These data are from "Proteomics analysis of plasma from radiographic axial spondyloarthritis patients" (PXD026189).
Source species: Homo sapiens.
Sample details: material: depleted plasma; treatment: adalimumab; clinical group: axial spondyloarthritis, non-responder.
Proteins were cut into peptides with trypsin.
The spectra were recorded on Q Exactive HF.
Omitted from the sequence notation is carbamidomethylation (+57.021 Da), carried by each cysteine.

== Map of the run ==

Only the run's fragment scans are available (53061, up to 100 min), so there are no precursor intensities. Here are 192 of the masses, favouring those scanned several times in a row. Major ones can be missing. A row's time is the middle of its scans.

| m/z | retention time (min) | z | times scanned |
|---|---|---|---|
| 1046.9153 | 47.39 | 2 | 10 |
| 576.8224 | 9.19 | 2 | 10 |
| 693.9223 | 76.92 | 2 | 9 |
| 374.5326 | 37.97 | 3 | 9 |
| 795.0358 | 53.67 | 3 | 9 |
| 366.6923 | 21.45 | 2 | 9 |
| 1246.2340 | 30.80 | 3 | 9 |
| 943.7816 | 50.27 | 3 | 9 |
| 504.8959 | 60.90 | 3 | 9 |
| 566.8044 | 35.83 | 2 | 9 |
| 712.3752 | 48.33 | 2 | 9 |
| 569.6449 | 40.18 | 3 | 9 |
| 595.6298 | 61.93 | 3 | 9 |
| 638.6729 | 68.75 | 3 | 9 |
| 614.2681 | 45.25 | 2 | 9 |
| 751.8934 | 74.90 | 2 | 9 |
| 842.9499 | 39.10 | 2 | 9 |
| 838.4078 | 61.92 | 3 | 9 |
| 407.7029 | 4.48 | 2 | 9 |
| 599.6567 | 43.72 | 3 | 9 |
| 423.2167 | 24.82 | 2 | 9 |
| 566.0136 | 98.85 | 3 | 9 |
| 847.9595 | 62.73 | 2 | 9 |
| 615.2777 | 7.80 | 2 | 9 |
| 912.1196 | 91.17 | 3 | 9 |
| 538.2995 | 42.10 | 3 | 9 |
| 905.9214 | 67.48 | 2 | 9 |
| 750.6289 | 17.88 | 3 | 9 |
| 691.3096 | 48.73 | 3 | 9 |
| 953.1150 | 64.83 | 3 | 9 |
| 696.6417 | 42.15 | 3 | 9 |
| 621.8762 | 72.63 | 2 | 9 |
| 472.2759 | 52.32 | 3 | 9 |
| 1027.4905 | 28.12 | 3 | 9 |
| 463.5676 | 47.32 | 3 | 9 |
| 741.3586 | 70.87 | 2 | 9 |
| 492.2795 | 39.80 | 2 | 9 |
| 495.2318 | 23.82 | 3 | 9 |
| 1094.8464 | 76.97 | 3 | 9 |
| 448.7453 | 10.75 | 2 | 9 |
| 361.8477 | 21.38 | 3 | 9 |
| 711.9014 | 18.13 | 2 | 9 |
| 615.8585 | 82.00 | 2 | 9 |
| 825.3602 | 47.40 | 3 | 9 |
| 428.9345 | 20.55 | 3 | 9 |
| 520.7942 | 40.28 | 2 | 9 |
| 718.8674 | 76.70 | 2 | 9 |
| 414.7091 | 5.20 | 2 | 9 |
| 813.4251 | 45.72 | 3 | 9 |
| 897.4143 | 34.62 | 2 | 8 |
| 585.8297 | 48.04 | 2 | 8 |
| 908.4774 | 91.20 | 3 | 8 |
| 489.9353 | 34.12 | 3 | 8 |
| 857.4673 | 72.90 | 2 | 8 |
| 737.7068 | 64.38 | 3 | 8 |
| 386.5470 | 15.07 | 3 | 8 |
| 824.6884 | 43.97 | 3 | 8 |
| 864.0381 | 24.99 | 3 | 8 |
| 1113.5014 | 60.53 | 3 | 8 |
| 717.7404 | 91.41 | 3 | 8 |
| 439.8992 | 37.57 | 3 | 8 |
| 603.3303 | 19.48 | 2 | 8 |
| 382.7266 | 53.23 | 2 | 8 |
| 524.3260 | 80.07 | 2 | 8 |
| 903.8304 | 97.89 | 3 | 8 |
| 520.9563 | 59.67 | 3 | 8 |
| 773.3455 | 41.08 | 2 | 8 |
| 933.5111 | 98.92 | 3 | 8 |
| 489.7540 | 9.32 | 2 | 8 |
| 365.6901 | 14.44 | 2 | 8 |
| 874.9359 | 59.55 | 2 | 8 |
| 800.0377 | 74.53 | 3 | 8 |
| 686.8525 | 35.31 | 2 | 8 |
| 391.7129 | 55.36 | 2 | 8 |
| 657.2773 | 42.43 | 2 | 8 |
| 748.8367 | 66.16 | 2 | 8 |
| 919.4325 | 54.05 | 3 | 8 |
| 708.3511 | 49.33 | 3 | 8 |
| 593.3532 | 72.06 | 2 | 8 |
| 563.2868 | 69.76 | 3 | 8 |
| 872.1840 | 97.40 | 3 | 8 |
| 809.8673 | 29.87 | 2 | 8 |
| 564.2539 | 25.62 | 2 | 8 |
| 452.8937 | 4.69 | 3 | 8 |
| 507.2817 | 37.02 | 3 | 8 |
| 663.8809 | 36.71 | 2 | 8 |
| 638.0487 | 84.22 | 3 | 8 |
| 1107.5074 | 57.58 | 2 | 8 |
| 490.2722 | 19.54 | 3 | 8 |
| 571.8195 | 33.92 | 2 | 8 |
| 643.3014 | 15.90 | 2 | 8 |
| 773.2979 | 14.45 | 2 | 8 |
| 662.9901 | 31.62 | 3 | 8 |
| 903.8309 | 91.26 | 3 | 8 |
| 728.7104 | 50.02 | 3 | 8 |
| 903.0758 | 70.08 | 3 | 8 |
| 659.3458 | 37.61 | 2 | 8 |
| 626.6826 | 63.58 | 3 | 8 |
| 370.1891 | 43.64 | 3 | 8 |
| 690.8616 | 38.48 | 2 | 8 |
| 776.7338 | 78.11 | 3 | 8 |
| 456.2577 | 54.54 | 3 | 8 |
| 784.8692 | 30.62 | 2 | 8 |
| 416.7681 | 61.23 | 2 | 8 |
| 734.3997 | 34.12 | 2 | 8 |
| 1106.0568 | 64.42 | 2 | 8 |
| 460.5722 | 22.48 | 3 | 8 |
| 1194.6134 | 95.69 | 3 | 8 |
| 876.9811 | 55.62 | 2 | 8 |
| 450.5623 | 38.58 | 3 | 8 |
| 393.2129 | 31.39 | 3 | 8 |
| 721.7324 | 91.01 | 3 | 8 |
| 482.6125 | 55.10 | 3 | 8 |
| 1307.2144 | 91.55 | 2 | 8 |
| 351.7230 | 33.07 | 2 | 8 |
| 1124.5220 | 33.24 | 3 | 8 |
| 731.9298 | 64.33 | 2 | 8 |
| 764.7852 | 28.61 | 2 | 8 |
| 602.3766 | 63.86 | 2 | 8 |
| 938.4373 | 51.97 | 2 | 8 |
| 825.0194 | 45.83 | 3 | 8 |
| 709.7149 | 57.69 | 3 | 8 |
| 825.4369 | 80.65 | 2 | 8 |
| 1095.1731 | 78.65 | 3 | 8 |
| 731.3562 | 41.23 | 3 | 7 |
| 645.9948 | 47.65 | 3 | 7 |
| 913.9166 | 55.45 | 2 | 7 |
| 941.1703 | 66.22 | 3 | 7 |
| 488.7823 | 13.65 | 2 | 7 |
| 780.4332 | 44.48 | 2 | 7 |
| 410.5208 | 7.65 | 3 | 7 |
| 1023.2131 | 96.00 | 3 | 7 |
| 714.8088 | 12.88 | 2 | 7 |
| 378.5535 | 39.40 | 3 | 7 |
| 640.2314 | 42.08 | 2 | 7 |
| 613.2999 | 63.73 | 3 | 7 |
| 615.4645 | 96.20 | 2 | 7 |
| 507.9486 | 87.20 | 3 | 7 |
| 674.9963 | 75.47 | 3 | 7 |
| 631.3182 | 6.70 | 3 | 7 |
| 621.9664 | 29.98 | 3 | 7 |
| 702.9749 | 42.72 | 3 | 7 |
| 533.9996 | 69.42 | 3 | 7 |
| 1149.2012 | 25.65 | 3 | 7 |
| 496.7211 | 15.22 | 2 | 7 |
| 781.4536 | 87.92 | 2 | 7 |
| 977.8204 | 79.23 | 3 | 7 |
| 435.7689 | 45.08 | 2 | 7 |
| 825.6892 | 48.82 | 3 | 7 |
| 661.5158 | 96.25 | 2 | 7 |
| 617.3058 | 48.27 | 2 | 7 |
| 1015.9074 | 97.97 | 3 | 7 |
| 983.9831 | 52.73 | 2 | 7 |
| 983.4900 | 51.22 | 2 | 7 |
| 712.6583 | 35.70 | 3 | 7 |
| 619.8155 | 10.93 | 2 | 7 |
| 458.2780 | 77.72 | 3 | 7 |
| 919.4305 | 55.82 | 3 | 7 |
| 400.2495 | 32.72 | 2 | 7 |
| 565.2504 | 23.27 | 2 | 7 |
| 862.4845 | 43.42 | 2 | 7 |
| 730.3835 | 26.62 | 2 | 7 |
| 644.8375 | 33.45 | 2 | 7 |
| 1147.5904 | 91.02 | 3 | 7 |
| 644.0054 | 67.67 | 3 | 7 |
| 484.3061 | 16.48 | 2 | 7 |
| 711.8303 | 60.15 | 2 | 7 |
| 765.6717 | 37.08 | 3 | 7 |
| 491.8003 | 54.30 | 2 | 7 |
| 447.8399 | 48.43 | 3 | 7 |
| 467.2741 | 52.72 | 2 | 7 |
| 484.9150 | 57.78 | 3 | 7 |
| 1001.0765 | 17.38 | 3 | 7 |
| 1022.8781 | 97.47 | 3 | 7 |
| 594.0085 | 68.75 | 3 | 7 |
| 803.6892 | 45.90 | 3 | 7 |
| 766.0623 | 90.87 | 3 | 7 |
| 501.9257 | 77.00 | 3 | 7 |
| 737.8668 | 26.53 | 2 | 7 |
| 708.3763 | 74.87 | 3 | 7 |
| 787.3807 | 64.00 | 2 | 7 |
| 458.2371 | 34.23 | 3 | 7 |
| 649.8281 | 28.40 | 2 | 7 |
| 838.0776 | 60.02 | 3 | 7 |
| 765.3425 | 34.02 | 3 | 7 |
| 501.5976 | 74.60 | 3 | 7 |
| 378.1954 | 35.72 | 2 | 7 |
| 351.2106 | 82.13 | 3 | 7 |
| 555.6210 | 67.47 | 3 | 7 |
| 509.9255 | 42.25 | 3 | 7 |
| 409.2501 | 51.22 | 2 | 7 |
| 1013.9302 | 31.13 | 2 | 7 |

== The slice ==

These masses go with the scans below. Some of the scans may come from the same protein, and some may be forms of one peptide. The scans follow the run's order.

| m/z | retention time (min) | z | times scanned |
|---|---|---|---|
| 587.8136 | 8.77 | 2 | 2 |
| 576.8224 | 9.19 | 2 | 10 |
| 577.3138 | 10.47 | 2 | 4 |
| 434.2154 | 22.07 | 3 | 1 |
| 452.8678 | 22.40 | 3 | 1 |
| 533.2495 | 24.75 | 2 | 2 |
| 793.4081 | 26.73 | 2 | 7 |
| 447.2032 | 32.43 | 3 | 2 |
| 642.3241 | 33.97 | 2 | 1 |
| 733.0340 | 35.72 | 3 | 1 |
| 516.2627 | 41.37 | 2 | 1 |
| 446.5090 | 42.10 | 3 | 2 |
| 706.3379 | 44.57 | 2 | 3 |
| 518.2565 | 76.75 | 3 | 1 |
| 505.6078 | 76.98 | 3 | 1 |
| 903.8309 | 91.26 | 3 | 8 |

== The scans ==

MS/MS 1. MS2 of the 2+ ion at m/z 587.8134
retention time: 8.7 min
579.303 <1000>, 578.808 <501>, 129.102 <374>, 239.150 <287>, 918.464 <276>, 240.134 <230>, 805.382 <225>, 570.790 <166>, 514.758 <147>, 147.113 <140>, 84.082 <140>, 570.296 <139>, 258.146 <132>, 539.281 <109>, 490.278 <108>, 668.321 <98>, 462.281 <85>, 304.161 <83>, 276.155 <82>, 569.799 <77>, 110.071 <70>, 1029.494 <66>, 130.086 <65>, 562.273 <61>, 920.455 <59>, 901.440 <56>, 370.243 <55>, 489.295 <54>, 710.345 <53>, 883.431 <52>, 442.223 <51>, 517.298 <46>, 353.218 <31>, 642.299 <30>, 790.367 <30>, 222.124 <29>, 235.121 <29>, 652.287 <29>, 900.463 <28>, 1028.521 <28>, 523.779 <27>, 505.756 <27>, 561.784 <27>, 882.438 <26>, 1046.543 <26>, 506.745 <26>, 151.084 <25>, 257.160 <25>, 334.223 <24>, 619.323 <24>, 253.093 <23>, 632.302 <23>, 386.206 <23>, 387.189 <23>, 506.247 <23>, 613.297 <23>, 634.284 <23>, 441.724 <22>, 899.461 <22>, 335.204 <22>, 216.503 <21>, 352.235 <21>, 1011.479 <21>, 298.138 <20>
Fragment assignments:
- 147.113: y(1) +K
- 276.155: y(2) +E
- 517.298: y(4) +LQ
- 668.321: y(5) +E(+21.98)
- 805.382: y(6) +H
- 918.464: y(7) +L
- 1046.543: y(8) +K
- 523.779: y(8)(2+)
- 257.160: b(2) +QK
- 370.243: b(3) +L
- 386.206: b(6)(2+) +HE(+21.98)L
- 899.461: b(7) +Q
- 1028.521: b(8) +E
- 514.758: b(8)(2+)
- 129.102: y(1)-18
- 130.086: y(1)-17
- 258.146: y(2)-18
- 387.189: y(3)-17
- 900.463: y(7)-18
- 901.440: y(7)-17
- 239.150: b(2)-18
- 240.134: b(2)-17
- 352.235: b(3)-18
- 353.218: b(3)-17
- 489.295: b(4)-18
- 490.278: b(4)-17
- 882.438: b(7)-17
- 441.724: b(7)-17(2+)
- 1011.479: b(8)-17
- 505.756: b(8)-18(2+)
- 506.247: b(8)-17(2+)
- 578.808: precursor-18(2+)
- 579.303: precursor-17(2+)
- 84.082: K-17 immonium
- 110.071: H immonium
- 506.745: b(8)-17(2+) M+1
Peptide call: QKLHELQEK, carrying a sodium ion in place of a proton (+21.982 Da) at an undetermined site
Reliability: 90%
Next best: none close

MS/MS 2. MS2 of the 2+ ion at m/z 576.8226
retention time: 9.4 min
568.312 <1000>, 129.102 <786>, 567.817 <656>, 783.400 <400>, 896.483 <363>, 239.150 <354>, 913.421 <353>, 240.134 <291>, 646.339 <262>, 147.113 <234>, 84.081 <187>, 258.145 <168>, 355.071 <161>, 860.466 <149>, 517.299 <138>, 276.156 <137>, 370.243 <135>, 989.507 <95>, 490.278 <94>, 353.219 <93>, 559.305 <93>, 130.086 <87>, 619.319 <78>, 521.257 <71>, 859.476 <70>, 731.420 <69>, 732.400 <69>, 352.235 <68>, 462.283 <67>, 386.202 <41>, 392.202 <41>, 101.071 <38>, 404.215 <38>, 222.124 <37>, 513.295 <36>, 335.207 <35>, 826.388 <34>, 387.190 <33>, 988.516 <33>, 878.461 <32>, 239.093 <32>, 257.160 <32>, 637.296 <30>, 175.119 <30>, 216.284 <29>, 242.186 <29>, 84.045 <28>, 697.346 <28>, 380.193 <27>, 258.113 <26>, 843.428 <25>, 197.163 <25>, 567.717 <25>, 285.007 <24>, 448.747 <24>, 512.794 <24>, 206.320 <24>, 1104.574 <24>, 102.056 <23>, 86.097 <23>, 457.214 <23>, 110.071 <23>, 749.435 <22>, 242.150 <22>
Compared with scan 1, this peptide measures about 21.98 Da lighter. Shared peaks include that scan's b(2), b(3), y(1), y(2) and y(4). Shifted by that mass, divided by the ion's charge: that scan's y(5) to 646.339, y(6) to 783.400, y(7) to 896.483, y(8)(2+) to 512.794.
Fragment assignments:
- 147.113: y(1) +K
- 276.156: y(2) +E
- 404.215: y(3) +Q
- 517.299: y(4) +L
- 646.339: y(5) +E
- 783.400: y(6) +H
- 392.202: y(6)(2+)
- 896.483: y(7) +L
- 448.747: y(7)(2+)
- 512.794: y(8)(2+) +K
- 257.160: b(2) +QK
- 370.243: b(3) +L
- 749.435: b(6) +HEL
- 129.102: y(1)-18
- 130.086: y(1)-17
- 258.145: y(2)-18
- 386.202: y(3)-18
- 387.190: y(3)-17
- 239.150: b(2)-18
- 240.134: b(2)-17
- 352.235: b(3)-18
- 353.219: b(3)-17
- 490.278: b(4)-17
- 619.319: b(5)-17
- 731.420: b(6)-18
- 732.400: b(6)-17
- 859.476: b(7)-18
- 860.466: b(7)-17
- 988.516: b(8)-18
- 989.507: b(8)-17
- 101.071: a(1)
- 567.817: precursor-18(2+)
- 568.312: precursor-17(2+)
- 242.150: internal LQ
- 242.186: internal KL
- 380.193: internal LHE
- 84.045: E-18 immonium
- 84.081: K-17 immonium
- 86.097: L/I immonium
- 102.056: E immonium
- 110.071: H immonium
Peptide call: QKLHELQEK
Reliability: 99%
Next best: none close

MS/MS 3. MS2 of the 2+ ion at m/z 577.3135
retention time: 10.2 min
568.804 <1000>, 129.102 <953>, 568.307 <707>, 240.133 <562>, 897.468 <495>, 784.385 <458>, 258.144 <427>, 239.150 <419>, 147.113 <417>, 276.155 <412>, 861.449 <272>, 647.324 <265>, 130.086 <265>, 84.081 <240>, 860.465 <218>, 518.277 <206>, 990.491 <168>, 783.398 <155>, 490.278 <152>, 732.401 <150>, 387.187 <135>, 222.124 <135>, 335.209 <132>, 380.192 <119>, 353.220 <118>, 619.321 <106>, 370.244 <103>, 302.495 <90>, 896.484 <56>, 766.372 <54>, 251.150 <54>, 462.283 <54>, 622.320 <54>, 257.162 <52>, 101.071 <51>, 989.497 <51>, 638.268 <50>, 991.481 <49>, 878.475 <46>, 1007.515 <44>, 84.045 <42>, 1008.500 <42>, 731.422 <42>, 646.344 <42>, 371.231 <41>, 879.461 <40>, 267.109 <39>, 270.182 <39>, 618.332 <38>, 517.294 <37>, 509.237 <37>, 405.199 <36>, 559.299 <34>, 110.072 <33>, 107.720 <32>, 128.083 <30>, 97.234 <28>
Relative to scan 2, the neutral mass is about 0.98 Da heavier. Shared peaks include scan 2's b(2), b(3), y(1) and y(2). Moved by the same mass: scan 2's y(3) to 405.199, y(4) to 518.277, y(5) to 647.324, y(6) to 784.385, y(7) to 897.468.
Fragment assignments:
- 147.113: y(1) +K
- 276.155: y(2) +E
- 405.199: y(3) +Q(+0.98)
- 518.277: y(4) +L
- 647.324: y(5) +E
- 784.385: y(6) +H
- 897.468: y(7) +L
- 257.162: b(2) +QK
- 370.244: b(3) +L
- 878.475: b(7)
- 1007.515: b(8) +E
- 129.102: y(1)-18
- 130.086: y(1)-17
- 258.144: y(2)-18
- 387.187: y(3)-18
- 766.372: y(6)-18
- 879.461: y(7)-18
- 239.150: b(2)-18
- 240.133: b(2)-17
- 353.220: b(3)-17
- 490.278: b(4)-17
- 618.332: b(5)-18
- 619.321: b(5)-17
- 731.422: b(6)-18
- 732.401: b(6)-17
- 860.465: b(7)-18
- 861.449: b(7)-17
- 989.497: b(8)-18
- 990.491: b(8)-17
- 101.071: a(1)
- 568.307: precursor-18(2+)
- 568.804: precursor-17(2+)
- 251.150: internal LH
- 267.109: internal HE
- 380.192: internal LHE
- 509.237: internal HELQ(+0.98)
- 84.045: E-18 immonium
- 84.081: K-17 immonium
- 110.072: H immonium
Peptide call: QKLHELQ(+0.98)EK
Reliability: 99%
Next best: none close

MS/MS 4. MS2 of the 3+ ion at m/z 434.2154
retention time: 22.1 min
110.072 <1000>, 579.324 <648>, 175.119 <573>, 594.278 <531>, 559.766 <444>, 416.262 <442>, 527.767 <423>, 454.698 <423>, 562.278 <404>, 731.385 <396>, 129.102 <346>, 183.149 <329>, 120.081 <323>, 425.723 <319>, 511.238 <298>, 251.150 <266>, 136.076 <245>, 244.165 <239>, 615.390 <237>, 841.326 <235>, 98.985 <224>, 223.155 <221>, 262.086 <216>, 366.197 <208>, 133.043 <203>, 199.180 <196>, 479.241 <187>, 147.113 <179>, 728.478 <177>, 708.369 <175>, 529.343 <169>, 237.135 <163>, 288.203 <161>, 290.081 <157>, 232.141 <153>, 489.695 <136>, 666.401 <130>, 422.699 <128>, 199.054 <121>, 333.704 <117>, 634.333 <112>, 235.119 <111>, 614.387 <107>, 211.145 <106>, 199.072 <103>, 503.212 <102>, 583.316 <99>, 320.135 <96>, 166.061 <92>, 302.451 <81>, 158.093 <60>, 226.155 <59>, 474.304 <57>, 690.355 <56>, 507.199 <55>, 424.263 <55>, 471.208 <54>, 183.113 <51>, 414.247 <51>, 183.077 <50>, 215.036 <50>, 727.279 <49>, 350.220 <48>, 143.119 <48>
Fragment assignments:
- 175.119: y(1) +R
- 454.698: y(7)(2+)
- 511.238: y(8)(2+) +L
- 559.766: y(9)(2+) +P
- 594.278: y(10)(2+) +S(-18.01)
- 183.113: b(2) +LS(-18.01)
- 158.093: y(1)-17
- 422.699: y(7)-64(2+)
- 479.241: y(8)-64(2+)
- 527.767: y(9)-64(2+)
- 562.278: y(10)-64(2+)
- 690.355: b(7)-18
Peptide call: LS(-18.01)PLGEEM(+15.99)RDR
Reliability: 90%
Next best: none close

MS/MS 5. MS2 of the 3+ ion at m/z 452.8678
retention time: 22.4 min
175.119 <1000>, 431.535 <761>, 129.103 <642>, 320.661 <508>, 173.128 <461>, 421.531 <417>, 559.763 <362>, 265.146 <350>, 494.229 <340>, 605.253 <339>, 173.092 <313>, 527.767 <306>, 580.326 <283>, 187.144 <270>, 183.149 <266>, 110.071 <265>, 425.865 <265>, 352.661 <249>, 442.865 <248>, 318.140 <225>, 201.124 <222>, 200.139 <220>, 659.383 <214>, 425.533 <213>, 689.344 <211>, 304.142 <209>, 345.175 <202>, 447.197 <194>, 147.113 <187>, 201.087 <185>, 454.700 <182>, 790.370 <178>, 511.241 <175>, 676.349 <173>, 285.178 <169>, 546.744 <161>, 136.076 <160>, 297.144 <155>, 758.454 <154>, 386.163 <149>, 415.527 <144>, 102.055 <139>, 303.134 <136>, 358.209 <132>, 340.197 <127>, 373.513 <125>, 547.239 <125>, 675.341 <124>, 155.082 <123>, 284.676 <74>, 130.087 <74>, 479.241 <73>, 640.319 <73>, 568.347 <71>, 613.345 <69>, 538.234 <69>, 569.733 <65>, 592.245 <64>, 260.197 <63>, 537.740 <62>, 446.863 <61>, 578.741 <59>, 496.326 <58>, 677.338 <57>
Fragment assignments: none made
Peptide call: unassigned

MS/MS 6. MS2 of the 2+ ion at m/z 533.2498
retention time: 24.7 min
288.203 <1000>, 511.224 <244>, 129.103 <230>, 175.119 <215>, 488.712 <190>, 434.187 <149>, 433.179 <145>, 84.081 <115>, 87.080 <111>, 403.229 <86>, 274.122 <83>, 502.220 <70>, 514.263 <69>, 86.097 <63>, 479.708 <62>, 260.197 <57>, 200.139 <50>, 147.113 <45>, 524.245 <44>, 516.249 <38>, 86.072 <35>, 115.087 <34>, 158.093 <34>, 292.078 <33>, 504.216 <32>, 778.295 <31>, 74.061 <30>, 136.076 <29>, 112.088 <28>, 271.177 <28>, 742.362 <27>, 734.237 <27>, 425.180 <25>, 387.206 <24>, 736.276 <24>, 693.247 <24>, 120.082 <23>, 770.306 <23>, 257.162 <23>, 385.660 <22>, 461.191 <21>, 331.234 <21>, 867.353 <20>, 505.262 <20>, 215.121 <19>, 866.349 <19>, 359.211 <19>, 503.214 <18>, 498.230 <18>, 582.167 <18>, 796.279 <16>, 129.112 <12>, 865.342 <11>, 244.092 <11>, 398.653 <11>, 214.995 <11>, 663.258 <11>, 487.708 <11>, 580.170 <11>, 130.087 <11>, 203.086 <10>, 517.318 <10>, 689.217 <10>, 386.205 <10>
Fragment assignments:
- 175.119: y(1) +R
- 288.203: y(2) +L
- 403.229: y(3) +D
- 200.139: b(2) +AK
- 778.295: b(7)
- 158.093: y(1)-17
- 271.177: y(2)-17
- 386.205: y(3)-17
- 524.245: precursor-18(2+)
- 84.081: K-17 immonium
- 86.097: L/I immonium
- 112.088: R-17 immonium
Peptide call: AKPALEDLR and an iron(III) ion in place of three protons (+52.911 Da), position not fixed by the fragments
Reliability: 90%
Next best: none close

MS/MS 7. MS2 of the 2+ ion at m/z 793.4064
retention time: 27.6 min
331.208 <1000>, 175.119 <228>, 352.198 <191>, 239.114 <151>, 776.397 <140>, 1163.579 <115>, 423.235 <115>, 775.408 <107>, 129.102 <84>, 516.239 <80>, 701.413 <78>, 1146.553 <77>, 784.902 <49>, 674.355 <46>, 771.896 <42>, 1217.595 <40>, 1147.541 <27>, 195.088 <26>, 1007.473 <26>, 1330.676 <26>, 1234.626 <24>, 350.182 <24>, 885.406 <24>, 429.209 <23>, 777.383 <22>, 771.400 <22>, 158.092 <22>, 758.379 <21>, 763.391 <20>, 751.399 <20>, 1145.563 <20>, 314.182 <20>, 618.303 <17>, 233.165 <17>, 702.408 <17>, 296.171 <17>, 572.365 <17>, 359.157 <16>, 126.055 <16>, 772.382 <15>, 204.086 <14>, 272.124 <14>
Fragment assignments:
- 175.119: y(1) +R
- 572.365: y(4) +LRQ
- 1163.579: y(9)
- 1234.626: y(10) +A
- 674.355: y(11)(2+) +L
- 239.114: b(2) +TH
- 352.198: b(3) +L
- 423.235: b(4) +A
- 885.406: b(8)
- 158.092: y(1)-17
- 1145.563: y(9)-18
- 1146.553: y(9)-17
- 1217.595: y(10)-17
- 1330.676: y(11)-17
- 784.902: precursor-17(2+)
Peptide call: THLAPYSDELRQR
Reliability: 99%
Next best: none close

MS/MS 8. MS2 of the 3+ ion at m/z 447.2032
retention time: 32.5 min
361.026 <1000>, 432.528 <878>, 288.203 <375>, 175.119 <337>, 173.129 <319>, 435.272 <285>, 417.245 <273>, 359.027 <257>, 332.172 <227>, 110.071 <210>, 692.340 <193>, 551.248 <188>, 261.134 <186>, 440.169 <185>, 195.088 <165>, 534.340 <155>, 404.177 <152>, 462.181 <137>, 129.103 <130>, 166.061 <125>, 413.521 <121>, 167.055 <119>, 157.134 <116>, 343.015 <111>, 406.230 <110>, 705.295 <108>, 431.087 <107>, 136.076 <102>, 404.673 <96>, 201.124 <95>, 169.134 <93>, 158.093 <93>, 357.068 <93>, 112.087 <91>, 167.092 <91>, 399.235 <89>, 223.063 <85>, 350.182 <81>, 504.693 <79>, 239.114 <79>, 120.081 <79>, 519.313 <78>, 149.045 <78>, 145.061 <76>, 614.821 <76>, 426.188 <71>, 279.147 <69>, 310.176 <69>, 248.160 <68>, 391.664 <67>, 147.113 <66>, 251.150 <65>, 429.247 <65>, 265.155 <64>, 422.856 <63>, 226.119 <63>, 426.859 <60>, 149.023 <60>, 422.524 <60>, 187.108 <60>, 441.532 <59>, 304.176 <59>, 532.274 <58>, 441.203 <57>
Fragment assignments: none made
Peptide call: not identified

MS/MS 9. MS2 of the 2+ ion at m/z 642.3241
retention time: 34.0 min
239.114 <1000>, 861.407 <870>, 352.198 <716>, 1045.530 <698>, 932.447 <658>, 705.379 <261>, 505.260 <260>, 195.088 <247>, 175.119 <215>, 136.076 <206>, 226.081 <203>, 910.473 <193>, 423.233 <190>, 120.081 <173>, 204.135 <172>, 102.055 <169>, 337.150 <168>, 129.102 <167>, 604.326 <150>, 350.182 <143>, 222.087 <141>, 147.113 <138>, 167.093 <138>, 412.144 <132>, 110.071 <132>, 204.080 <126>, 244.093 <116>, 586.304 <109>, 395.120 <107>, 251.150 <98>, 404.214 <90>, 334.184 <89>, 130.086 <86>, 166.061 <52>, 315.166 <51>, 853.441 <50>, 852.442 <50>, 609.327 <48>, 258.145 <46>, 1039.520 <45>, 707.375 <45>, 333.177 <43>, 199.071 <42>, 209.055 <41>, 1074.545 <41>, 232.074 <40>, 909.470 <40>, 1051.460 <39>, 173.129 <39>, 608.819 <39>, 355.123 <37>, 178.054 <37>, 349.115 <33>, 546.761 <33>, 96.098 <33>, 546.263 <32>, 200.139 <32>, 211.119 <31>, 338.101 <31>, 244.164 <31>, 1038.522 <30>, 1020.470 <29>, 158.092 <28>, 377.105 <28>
Fragment assignments:
- 175.119: y(1) +R
- 861.407: y(7)
- 932.447: y(8) +A
- 1045.530: y(9) +L
- 239.114: b(2) +TH
- 352.198: b(3) +L
- 423.233: b(4) +A
- 158.092: y(1)-17
- 334.184: b(3)-18
- 333.177: b(6)-18(2+)
- 546.263: b(10)-18(2+)
- 211.119: a(2)
- 251.150: internal HL
- 102.055: E immonium
- 110.071: H immonium
- 136.076: Y immonium
- 546.761: b(10)-18(2+) M+1
Peptide call: THLAPYSD(-18.01)ELR
Reliability: 15%
Next best: THLAPYS(-18.01)DELR, 10%; THLAPYSDE(-18.01)LR, 10%
The peaks do not settle the modification site.

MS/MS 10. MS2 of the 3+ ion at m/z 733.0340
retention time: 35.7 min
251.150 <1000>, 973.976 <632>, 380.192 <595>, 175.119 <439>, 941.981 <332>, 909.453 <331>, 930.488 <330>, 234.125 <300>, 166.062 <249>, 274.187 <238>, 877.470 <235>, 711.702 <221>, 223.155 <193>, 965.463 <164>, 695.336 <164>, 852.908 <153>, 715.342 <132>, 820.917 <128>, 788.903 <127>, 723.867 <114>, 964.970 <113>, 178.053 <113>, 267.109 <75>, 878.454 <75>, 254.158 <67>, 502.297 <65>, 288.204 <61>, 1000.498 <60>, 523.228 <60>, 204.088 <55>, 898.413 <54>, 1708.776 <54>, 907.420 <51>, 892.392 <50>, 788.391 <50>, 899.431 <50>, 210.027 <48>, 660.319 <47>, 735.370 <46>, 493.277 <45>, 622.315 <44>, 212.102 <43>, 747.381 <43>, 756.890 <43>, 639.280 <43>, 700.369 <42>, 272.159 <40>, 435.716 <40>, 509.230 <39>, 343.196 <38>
Fragment assignments:
- 175.119: y(1) +R
- 723.867: y(12)(2+)
- 788.391: y(13)(2+) +E
- 852.908: y(14)(2+) +Q(+0.98)
- 909.453: y(15)(2+) +L
- 973.976: y(16)(2+) +E
- 695.336: y(17)(3+) +H
- 251.150: b(2) +LH
- 380.192: b(3) +E
- 493.277: b(4) +L
- 622.315: b(5) +Q(+0.98)
- 820.917: y(14)-64(2+)
- 941.981: y(16)-64(2+)
- 964.970: y(16)-18(2+)
- 965.463: y(16)-17(2+)
- 223.155: a(2)
- 711.702: precursor-64(3+)
- 267.109: internal HE
- 509.230: internal HELQ(+0.98)
Peptide call: LHELQ(+0.98)EKLSPLGEEM(+15.99)RDR
Reliability: 70%
Next best: LHELQ(+0.98)EKLSP(+15.99)LGEEMRDR, 20%
The peaks do not settle the modification site.

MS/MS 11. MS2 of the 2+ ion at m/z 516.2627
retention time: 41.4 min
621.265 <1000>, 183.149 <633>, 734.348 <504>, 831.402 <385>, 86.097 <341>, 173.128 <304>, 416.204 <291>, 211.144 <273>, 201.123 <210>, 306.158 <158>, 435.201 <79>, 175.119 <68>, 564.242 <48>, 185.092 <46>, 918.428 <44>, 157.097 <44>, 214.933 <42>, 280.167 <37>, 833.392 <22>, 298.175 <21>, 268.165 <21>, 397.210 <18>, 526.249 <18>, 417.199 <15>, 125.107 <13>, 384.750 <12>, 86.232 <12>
Fragment assignments:
- 175.119: y(1) +R
- 306.158: y(2) +M
- 435.201: y(3) +E
- 564.242: y(4) +E
- 621.265: y(5) +G
- 734.348: y(6) +L
- 831.402: y(7) +P
- 416.204: y(7)(2+)
- 918.428: y(8) +S
- 201.123: b(2) +LS
- 298.175: b(3) +P
- 280.167: b(3)-18
- 173.128: a(2)
- 157.097: internal SP-28
- 183.149: internal PL-28
- 185.092: internal SP
- 211.144: internal PL
- 268.165: internal PLG
- 397.210: internal PLGE
- 526.249: internal PLGEE
- 86.097: L/I immonium
Peptide call: LSPLGEEMR
Reliability: 99%
Next best: none close

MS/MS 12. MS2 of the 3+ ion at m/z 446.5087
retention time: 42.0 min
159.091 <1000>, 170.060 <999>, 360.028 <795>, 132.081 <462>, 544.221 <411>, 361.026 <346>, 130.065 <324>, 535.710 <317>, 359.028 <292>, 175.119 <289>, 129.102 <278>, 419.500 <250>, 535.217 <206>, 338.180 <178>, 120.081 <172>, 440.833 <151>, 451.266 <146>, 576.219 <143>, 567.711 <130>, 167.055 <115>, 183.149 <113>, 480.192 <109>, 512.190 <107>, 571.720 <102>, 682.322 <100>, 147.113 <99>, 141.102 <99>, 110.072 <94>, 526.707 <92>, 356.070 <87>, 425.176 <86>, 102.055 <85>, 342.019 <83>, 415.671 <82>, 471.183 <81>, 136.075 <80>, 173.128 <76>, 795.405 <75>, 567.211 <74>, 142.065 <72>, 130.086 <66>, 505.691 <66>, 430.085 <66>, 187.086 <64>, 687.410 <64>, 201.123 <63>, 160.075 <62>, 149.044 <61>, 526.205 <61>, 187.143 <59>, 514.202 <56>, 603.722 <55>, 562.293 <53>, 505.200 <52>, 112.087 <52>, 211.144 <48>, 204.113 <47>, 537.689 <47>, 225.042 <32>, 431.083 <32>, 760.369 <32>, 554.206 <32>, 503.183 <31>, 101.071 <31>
Fragment assignments:
- 175.119: y(1) +R
- 338.180: y(2) +Y
- 451.266: y(3) +L
- 512.190: y(7)(2+)
- 576.219: y(8)(2+) +Q
- 480.192: y(7)-64(2+)
- 503.183: y(7)-18(2+)
- 544.221: y(8)-64(2+)
- 567.211: y(8)-18(2+)
- 567.711: y(8)-17(2+)
- 425.176: precursor-64(3+)
- 440.833: precursor-17(3+)
- 101.071: Q immonium
- 102.055: E immonium
- 112.087: R-17 immonium
- 136.075: Y immonium
- 159.091: W immonium
Peptide call: WQEEM(+15.99)ELYR + a calcium ion in place of two protons (+37.947 Da) (site open)
Reliability: 50%
Next best: none close

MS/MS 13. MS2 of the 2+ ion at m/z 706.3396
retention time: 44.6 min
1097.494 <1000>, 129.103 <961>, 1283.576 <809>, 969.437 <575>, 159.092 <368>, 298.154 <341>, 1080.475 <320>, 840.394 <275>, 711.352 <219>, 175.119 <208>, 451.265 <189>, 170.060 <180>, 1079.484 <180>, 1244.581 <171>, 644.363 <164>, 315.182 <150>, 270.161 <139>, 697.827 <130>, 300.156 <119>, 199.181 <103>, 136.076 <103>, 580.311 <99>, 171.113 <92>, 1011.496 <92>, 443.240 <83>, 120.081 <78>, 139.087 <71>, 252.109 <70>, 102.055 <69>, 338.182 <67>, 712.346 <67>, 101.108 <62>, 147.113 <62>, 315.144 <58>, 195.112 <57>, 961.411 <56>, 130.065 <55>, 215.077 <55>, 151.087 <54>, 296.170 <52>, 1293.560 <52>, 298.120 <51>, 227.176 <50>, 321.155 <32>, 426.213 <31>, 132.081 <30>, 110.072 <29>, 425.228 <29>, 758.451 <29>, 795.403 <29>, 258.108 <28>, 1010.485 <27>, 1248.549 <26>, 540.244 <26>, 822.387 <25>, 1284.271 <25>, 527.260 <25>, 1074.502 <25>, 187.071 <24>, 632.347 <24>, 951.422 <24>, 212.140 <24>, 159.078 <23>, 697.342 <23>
Fragment assignments:
- 175.119: y(1) +R
- 338.182: y(2) +Y
- 451.265: y(3) +L
- 580.311: y(4) +E
- 711.352: y(5) +M
- 840.394: y(6) +E
- 969.437: y(7) +E
- 1097.494: y(8) +Q
- 1283.576: y(9) +W
- 315.182: b(2) +KW
- 443.240: b(3) +Q
- 961.411: b(7)
- 1074.502: b(8) +L
- 321.155: y(2)-17
- 822.387: y(6)-18
- 951.422: y(7)-18
- 1079.484: y(8)-18
- 1080.475: y(8)-17
- 540.244: y(8)-18(2+)
- 298.154: b(2)-17
- 425.228: b(3)-18
- 426.213: b(3)-17
- 101.108: a(1)
- 697.827: precursor-17(2+)
- 258.108: internal QE
- 315.144: internal WQ
- 102.055: E immonium
- 136.076: Y immonium
- 159.092: W immonium
Peptide call: KWQEEMELYR
Reliability: 99%
Next best: none close

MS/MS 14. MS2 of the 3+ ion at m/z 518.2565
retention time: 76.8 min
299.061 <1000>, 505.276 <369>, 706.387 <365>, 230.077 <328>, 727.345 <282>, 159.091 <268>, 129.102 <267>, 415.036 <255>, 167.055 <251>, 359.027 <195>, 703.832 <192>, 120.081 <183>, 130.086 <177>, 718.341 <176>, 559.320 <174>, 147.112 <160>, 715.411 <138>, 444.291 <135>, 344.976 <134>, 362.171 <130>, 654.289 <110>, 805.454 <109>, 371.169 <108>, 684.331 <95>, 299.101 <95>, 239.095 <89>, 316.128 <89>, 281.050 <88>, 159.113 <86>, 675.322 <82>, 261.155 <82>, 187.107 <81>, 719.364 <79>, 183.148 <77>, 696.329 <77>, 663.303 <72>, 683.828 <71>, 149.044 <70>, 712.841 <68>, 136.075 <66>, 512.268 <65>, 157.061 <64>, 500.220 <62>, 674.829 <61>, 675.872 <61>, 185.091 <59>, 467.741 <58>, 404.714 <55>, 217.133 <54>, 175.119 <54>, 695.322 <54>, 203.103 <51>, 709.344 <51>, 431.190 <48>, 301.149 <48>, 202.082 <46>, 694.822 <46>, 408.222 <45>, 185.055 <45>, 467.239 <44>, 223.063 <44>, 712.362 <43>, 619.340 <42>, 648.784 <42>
Fragment assignments: none made
Peptide call: unknown

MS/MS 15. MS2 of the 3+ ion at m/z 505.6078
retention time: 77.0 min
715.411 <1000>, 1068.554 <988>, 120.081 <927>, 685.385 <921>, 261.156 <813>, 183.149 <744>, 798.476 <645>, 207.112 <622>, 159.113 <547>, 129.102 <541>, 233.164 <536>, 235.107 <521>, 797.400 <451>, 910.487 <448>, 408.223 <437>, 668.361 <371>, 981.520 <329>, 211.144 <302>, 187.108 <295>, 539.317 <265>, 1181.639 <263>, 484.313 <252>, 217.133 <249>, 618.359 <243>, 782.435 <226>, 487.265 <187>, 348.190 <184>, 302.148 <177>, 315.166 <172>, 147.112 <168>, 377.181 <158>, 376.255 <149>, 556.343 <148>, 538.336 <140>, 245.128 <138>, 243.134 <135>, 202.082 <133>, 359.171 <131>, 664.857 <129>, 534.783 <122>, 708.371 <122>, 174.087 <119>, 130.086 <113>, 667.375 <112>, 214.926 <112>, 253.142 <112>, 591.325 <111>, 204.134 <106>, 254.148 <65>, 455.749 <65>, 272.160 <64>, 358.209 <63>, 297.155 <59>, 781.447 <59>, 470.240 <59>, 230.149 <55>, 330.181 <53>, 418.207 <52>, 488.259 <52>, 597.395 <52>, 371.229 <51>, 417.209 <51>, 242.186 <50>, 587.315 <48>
Fragment assignments:
- 147.112: y(1) +K
- 376.255: y(3) +TK
- 539.317: y(4) +Y
- 668.361: y(5) +E
- 797.400: y(6) +E
- 910.487: y(7) +L
- 455.749: y(7)(2+)
- 981.520: y(8) +A
- 1068.554: y(9) +S
- 534.783: y(9)(2+)
- 1181.639: y(10) +L
- 591.325: y(10)(2+)
- 664.857: y(11)(2+) +F
- 708.371: y(12)(2+) +S
- 187.108: b(2) +VS
- 129.102: y(1)-18
- 130.086: y(1)-17
- 261.156: y(4)-18(2+)
- 587.315: b(6)-18
- 159.113: a(2)
- 254.148: internal LSA-18
- 272.160: internal LSA
- 330.181: internal SFL-18
- 348.190: internal SFL
- 120.081: F immonium
Peptide call: VSFLSALEEYTKK
Reliability: 99%
Next best: none close
Likely co-fragmented peptide: NSLKIEIPLPFGGK/3 at m/z 504.97, with b(2) 202.082, y(2) 204.134, b(3) 315.166, y(4) 408.223, b(5) 556.343, y(6) 618.359, b(6) 685.385, y(7) 715.411, b(7) 798.476

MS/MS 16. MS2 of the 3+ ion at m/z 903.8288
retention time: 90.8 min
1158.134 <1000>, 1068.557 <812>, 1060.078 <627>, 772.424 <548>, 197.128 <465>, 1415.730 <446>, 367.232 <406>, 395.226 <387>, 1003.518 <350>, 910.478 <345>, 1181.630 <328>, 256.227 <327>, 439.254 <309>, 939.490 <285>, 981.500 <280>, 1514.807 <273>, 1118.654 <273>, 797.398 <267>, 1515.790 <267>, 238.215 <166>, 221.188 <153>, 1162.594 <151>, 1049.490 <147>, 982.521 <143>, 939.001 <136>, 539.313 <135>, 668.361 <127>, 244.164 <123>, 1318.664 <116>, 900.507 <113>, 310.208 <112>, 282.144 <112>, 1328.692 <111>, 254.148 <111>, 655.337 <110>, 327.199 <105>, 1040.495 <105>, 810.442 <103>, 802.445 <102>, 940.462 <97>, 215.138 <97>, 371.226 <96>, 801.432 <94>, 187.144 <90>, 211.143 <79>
Against scan 15, the neutral mass is about 1194.66 Da heavier. The peaks in common include scan 15's y(4), y(5), y(6), y(7), y(8), y(9) and y(10).
Fragment assignments:
- 539.313: y(4)
- 668.361: y(5) +E
- 797.398: y(6) +E
- 910.478: y(7) +L
- 981.500: y(8) +A
- 1068.557: y(9) +S
- 1181.630: y(10) +L
- 1328.692: y(11) +F
- 1415.730: y(12) +S
- 1514.807: y(13) +V
- 939.001: y(16)(2+) +SFK
- 1003.518: y(17)(2+) +E
- 1060.078: y(18)(2+) +L
- 1158.134: y(20)(2+) +PV
- 282.144: b(3) +(-17.03)-QGL
- 395.226: b(4) +L
- 900.507: b(17)(2+)
- 254.148: a(3)
- 367.232: a(4)
- 197.128: internal PV
- 211.143: internal LP
- 310.208: internal LPV
- 439.254: internal PVLE
Peptide call: (-17.03)-QGLLPVLESFKVSFLSALEEYTKK
Reliability: 99%
Next best: none close

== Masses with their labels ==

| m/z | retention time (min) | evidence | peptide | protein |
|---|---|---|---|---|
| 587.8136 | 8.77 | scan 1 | QKLHELQEK plus a sodium ion in place of a proton (+21.982 Da), site not determined | APOA1 |
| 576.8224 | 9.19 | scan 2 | QKLHELQEK | APOA1 |
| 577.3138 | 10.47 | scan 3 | QKLHELQ(+0.98)EK | APOA1 |
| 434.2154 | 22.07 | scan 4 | LS(-18.01)PLGEEM(+15.99)RDR | APOA1 |
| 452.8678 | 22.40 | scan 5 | not assigned | - |
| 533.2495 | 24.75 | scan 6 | AKPALEDLR, carrying an iron(III) ion in place of three protons (+52.911 Da) at an undetermined site | APOA1 |
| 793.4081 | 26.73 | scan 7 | THLAPYSDELRQR | APOA1 |
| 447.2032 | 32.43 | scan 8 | not assigned | - |
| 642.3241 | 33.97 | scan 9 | THLAPYSD(-18.01)ELR (only a guess) | APOA1, if the peptide is right |
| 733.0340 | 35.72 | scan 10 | LHELQ(+0.98)EKLSPLGEEM(+15.99)RDR (site uncertain) | APOA1 |
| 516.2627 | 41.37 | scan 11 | LSPLGEEMR | APOA1 |
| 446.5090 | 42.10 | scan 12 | WQEEM(+15.99)ELYR plus a calcium ion in place of two protons (+37.947 Da), site not determined (uncertain) | APOA1, if the peptide is right |
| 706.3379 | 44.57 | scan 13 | KWQEEMELYR | APOA1 |
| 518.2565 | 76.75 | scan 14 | not assigned | - |
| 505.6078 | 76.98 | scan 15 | VSFLSALEEYTKK | APOA1 |
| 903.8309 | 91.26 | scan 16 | (-17.03)-QGLLPVLESFKVSFLSALEEYTKK | APOA1 |

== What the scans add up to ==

- Scans 1, 2, 3, 4, 6, 7, 10, 11, 13, 15 and 16: 9 peptides of Apolipoprotein A-I (APOA1, P02647). These scans cover residues 131-140, 156-175, 185-197 and 231-263 of its 267 residues. Scans 9 and 12 may belong here too.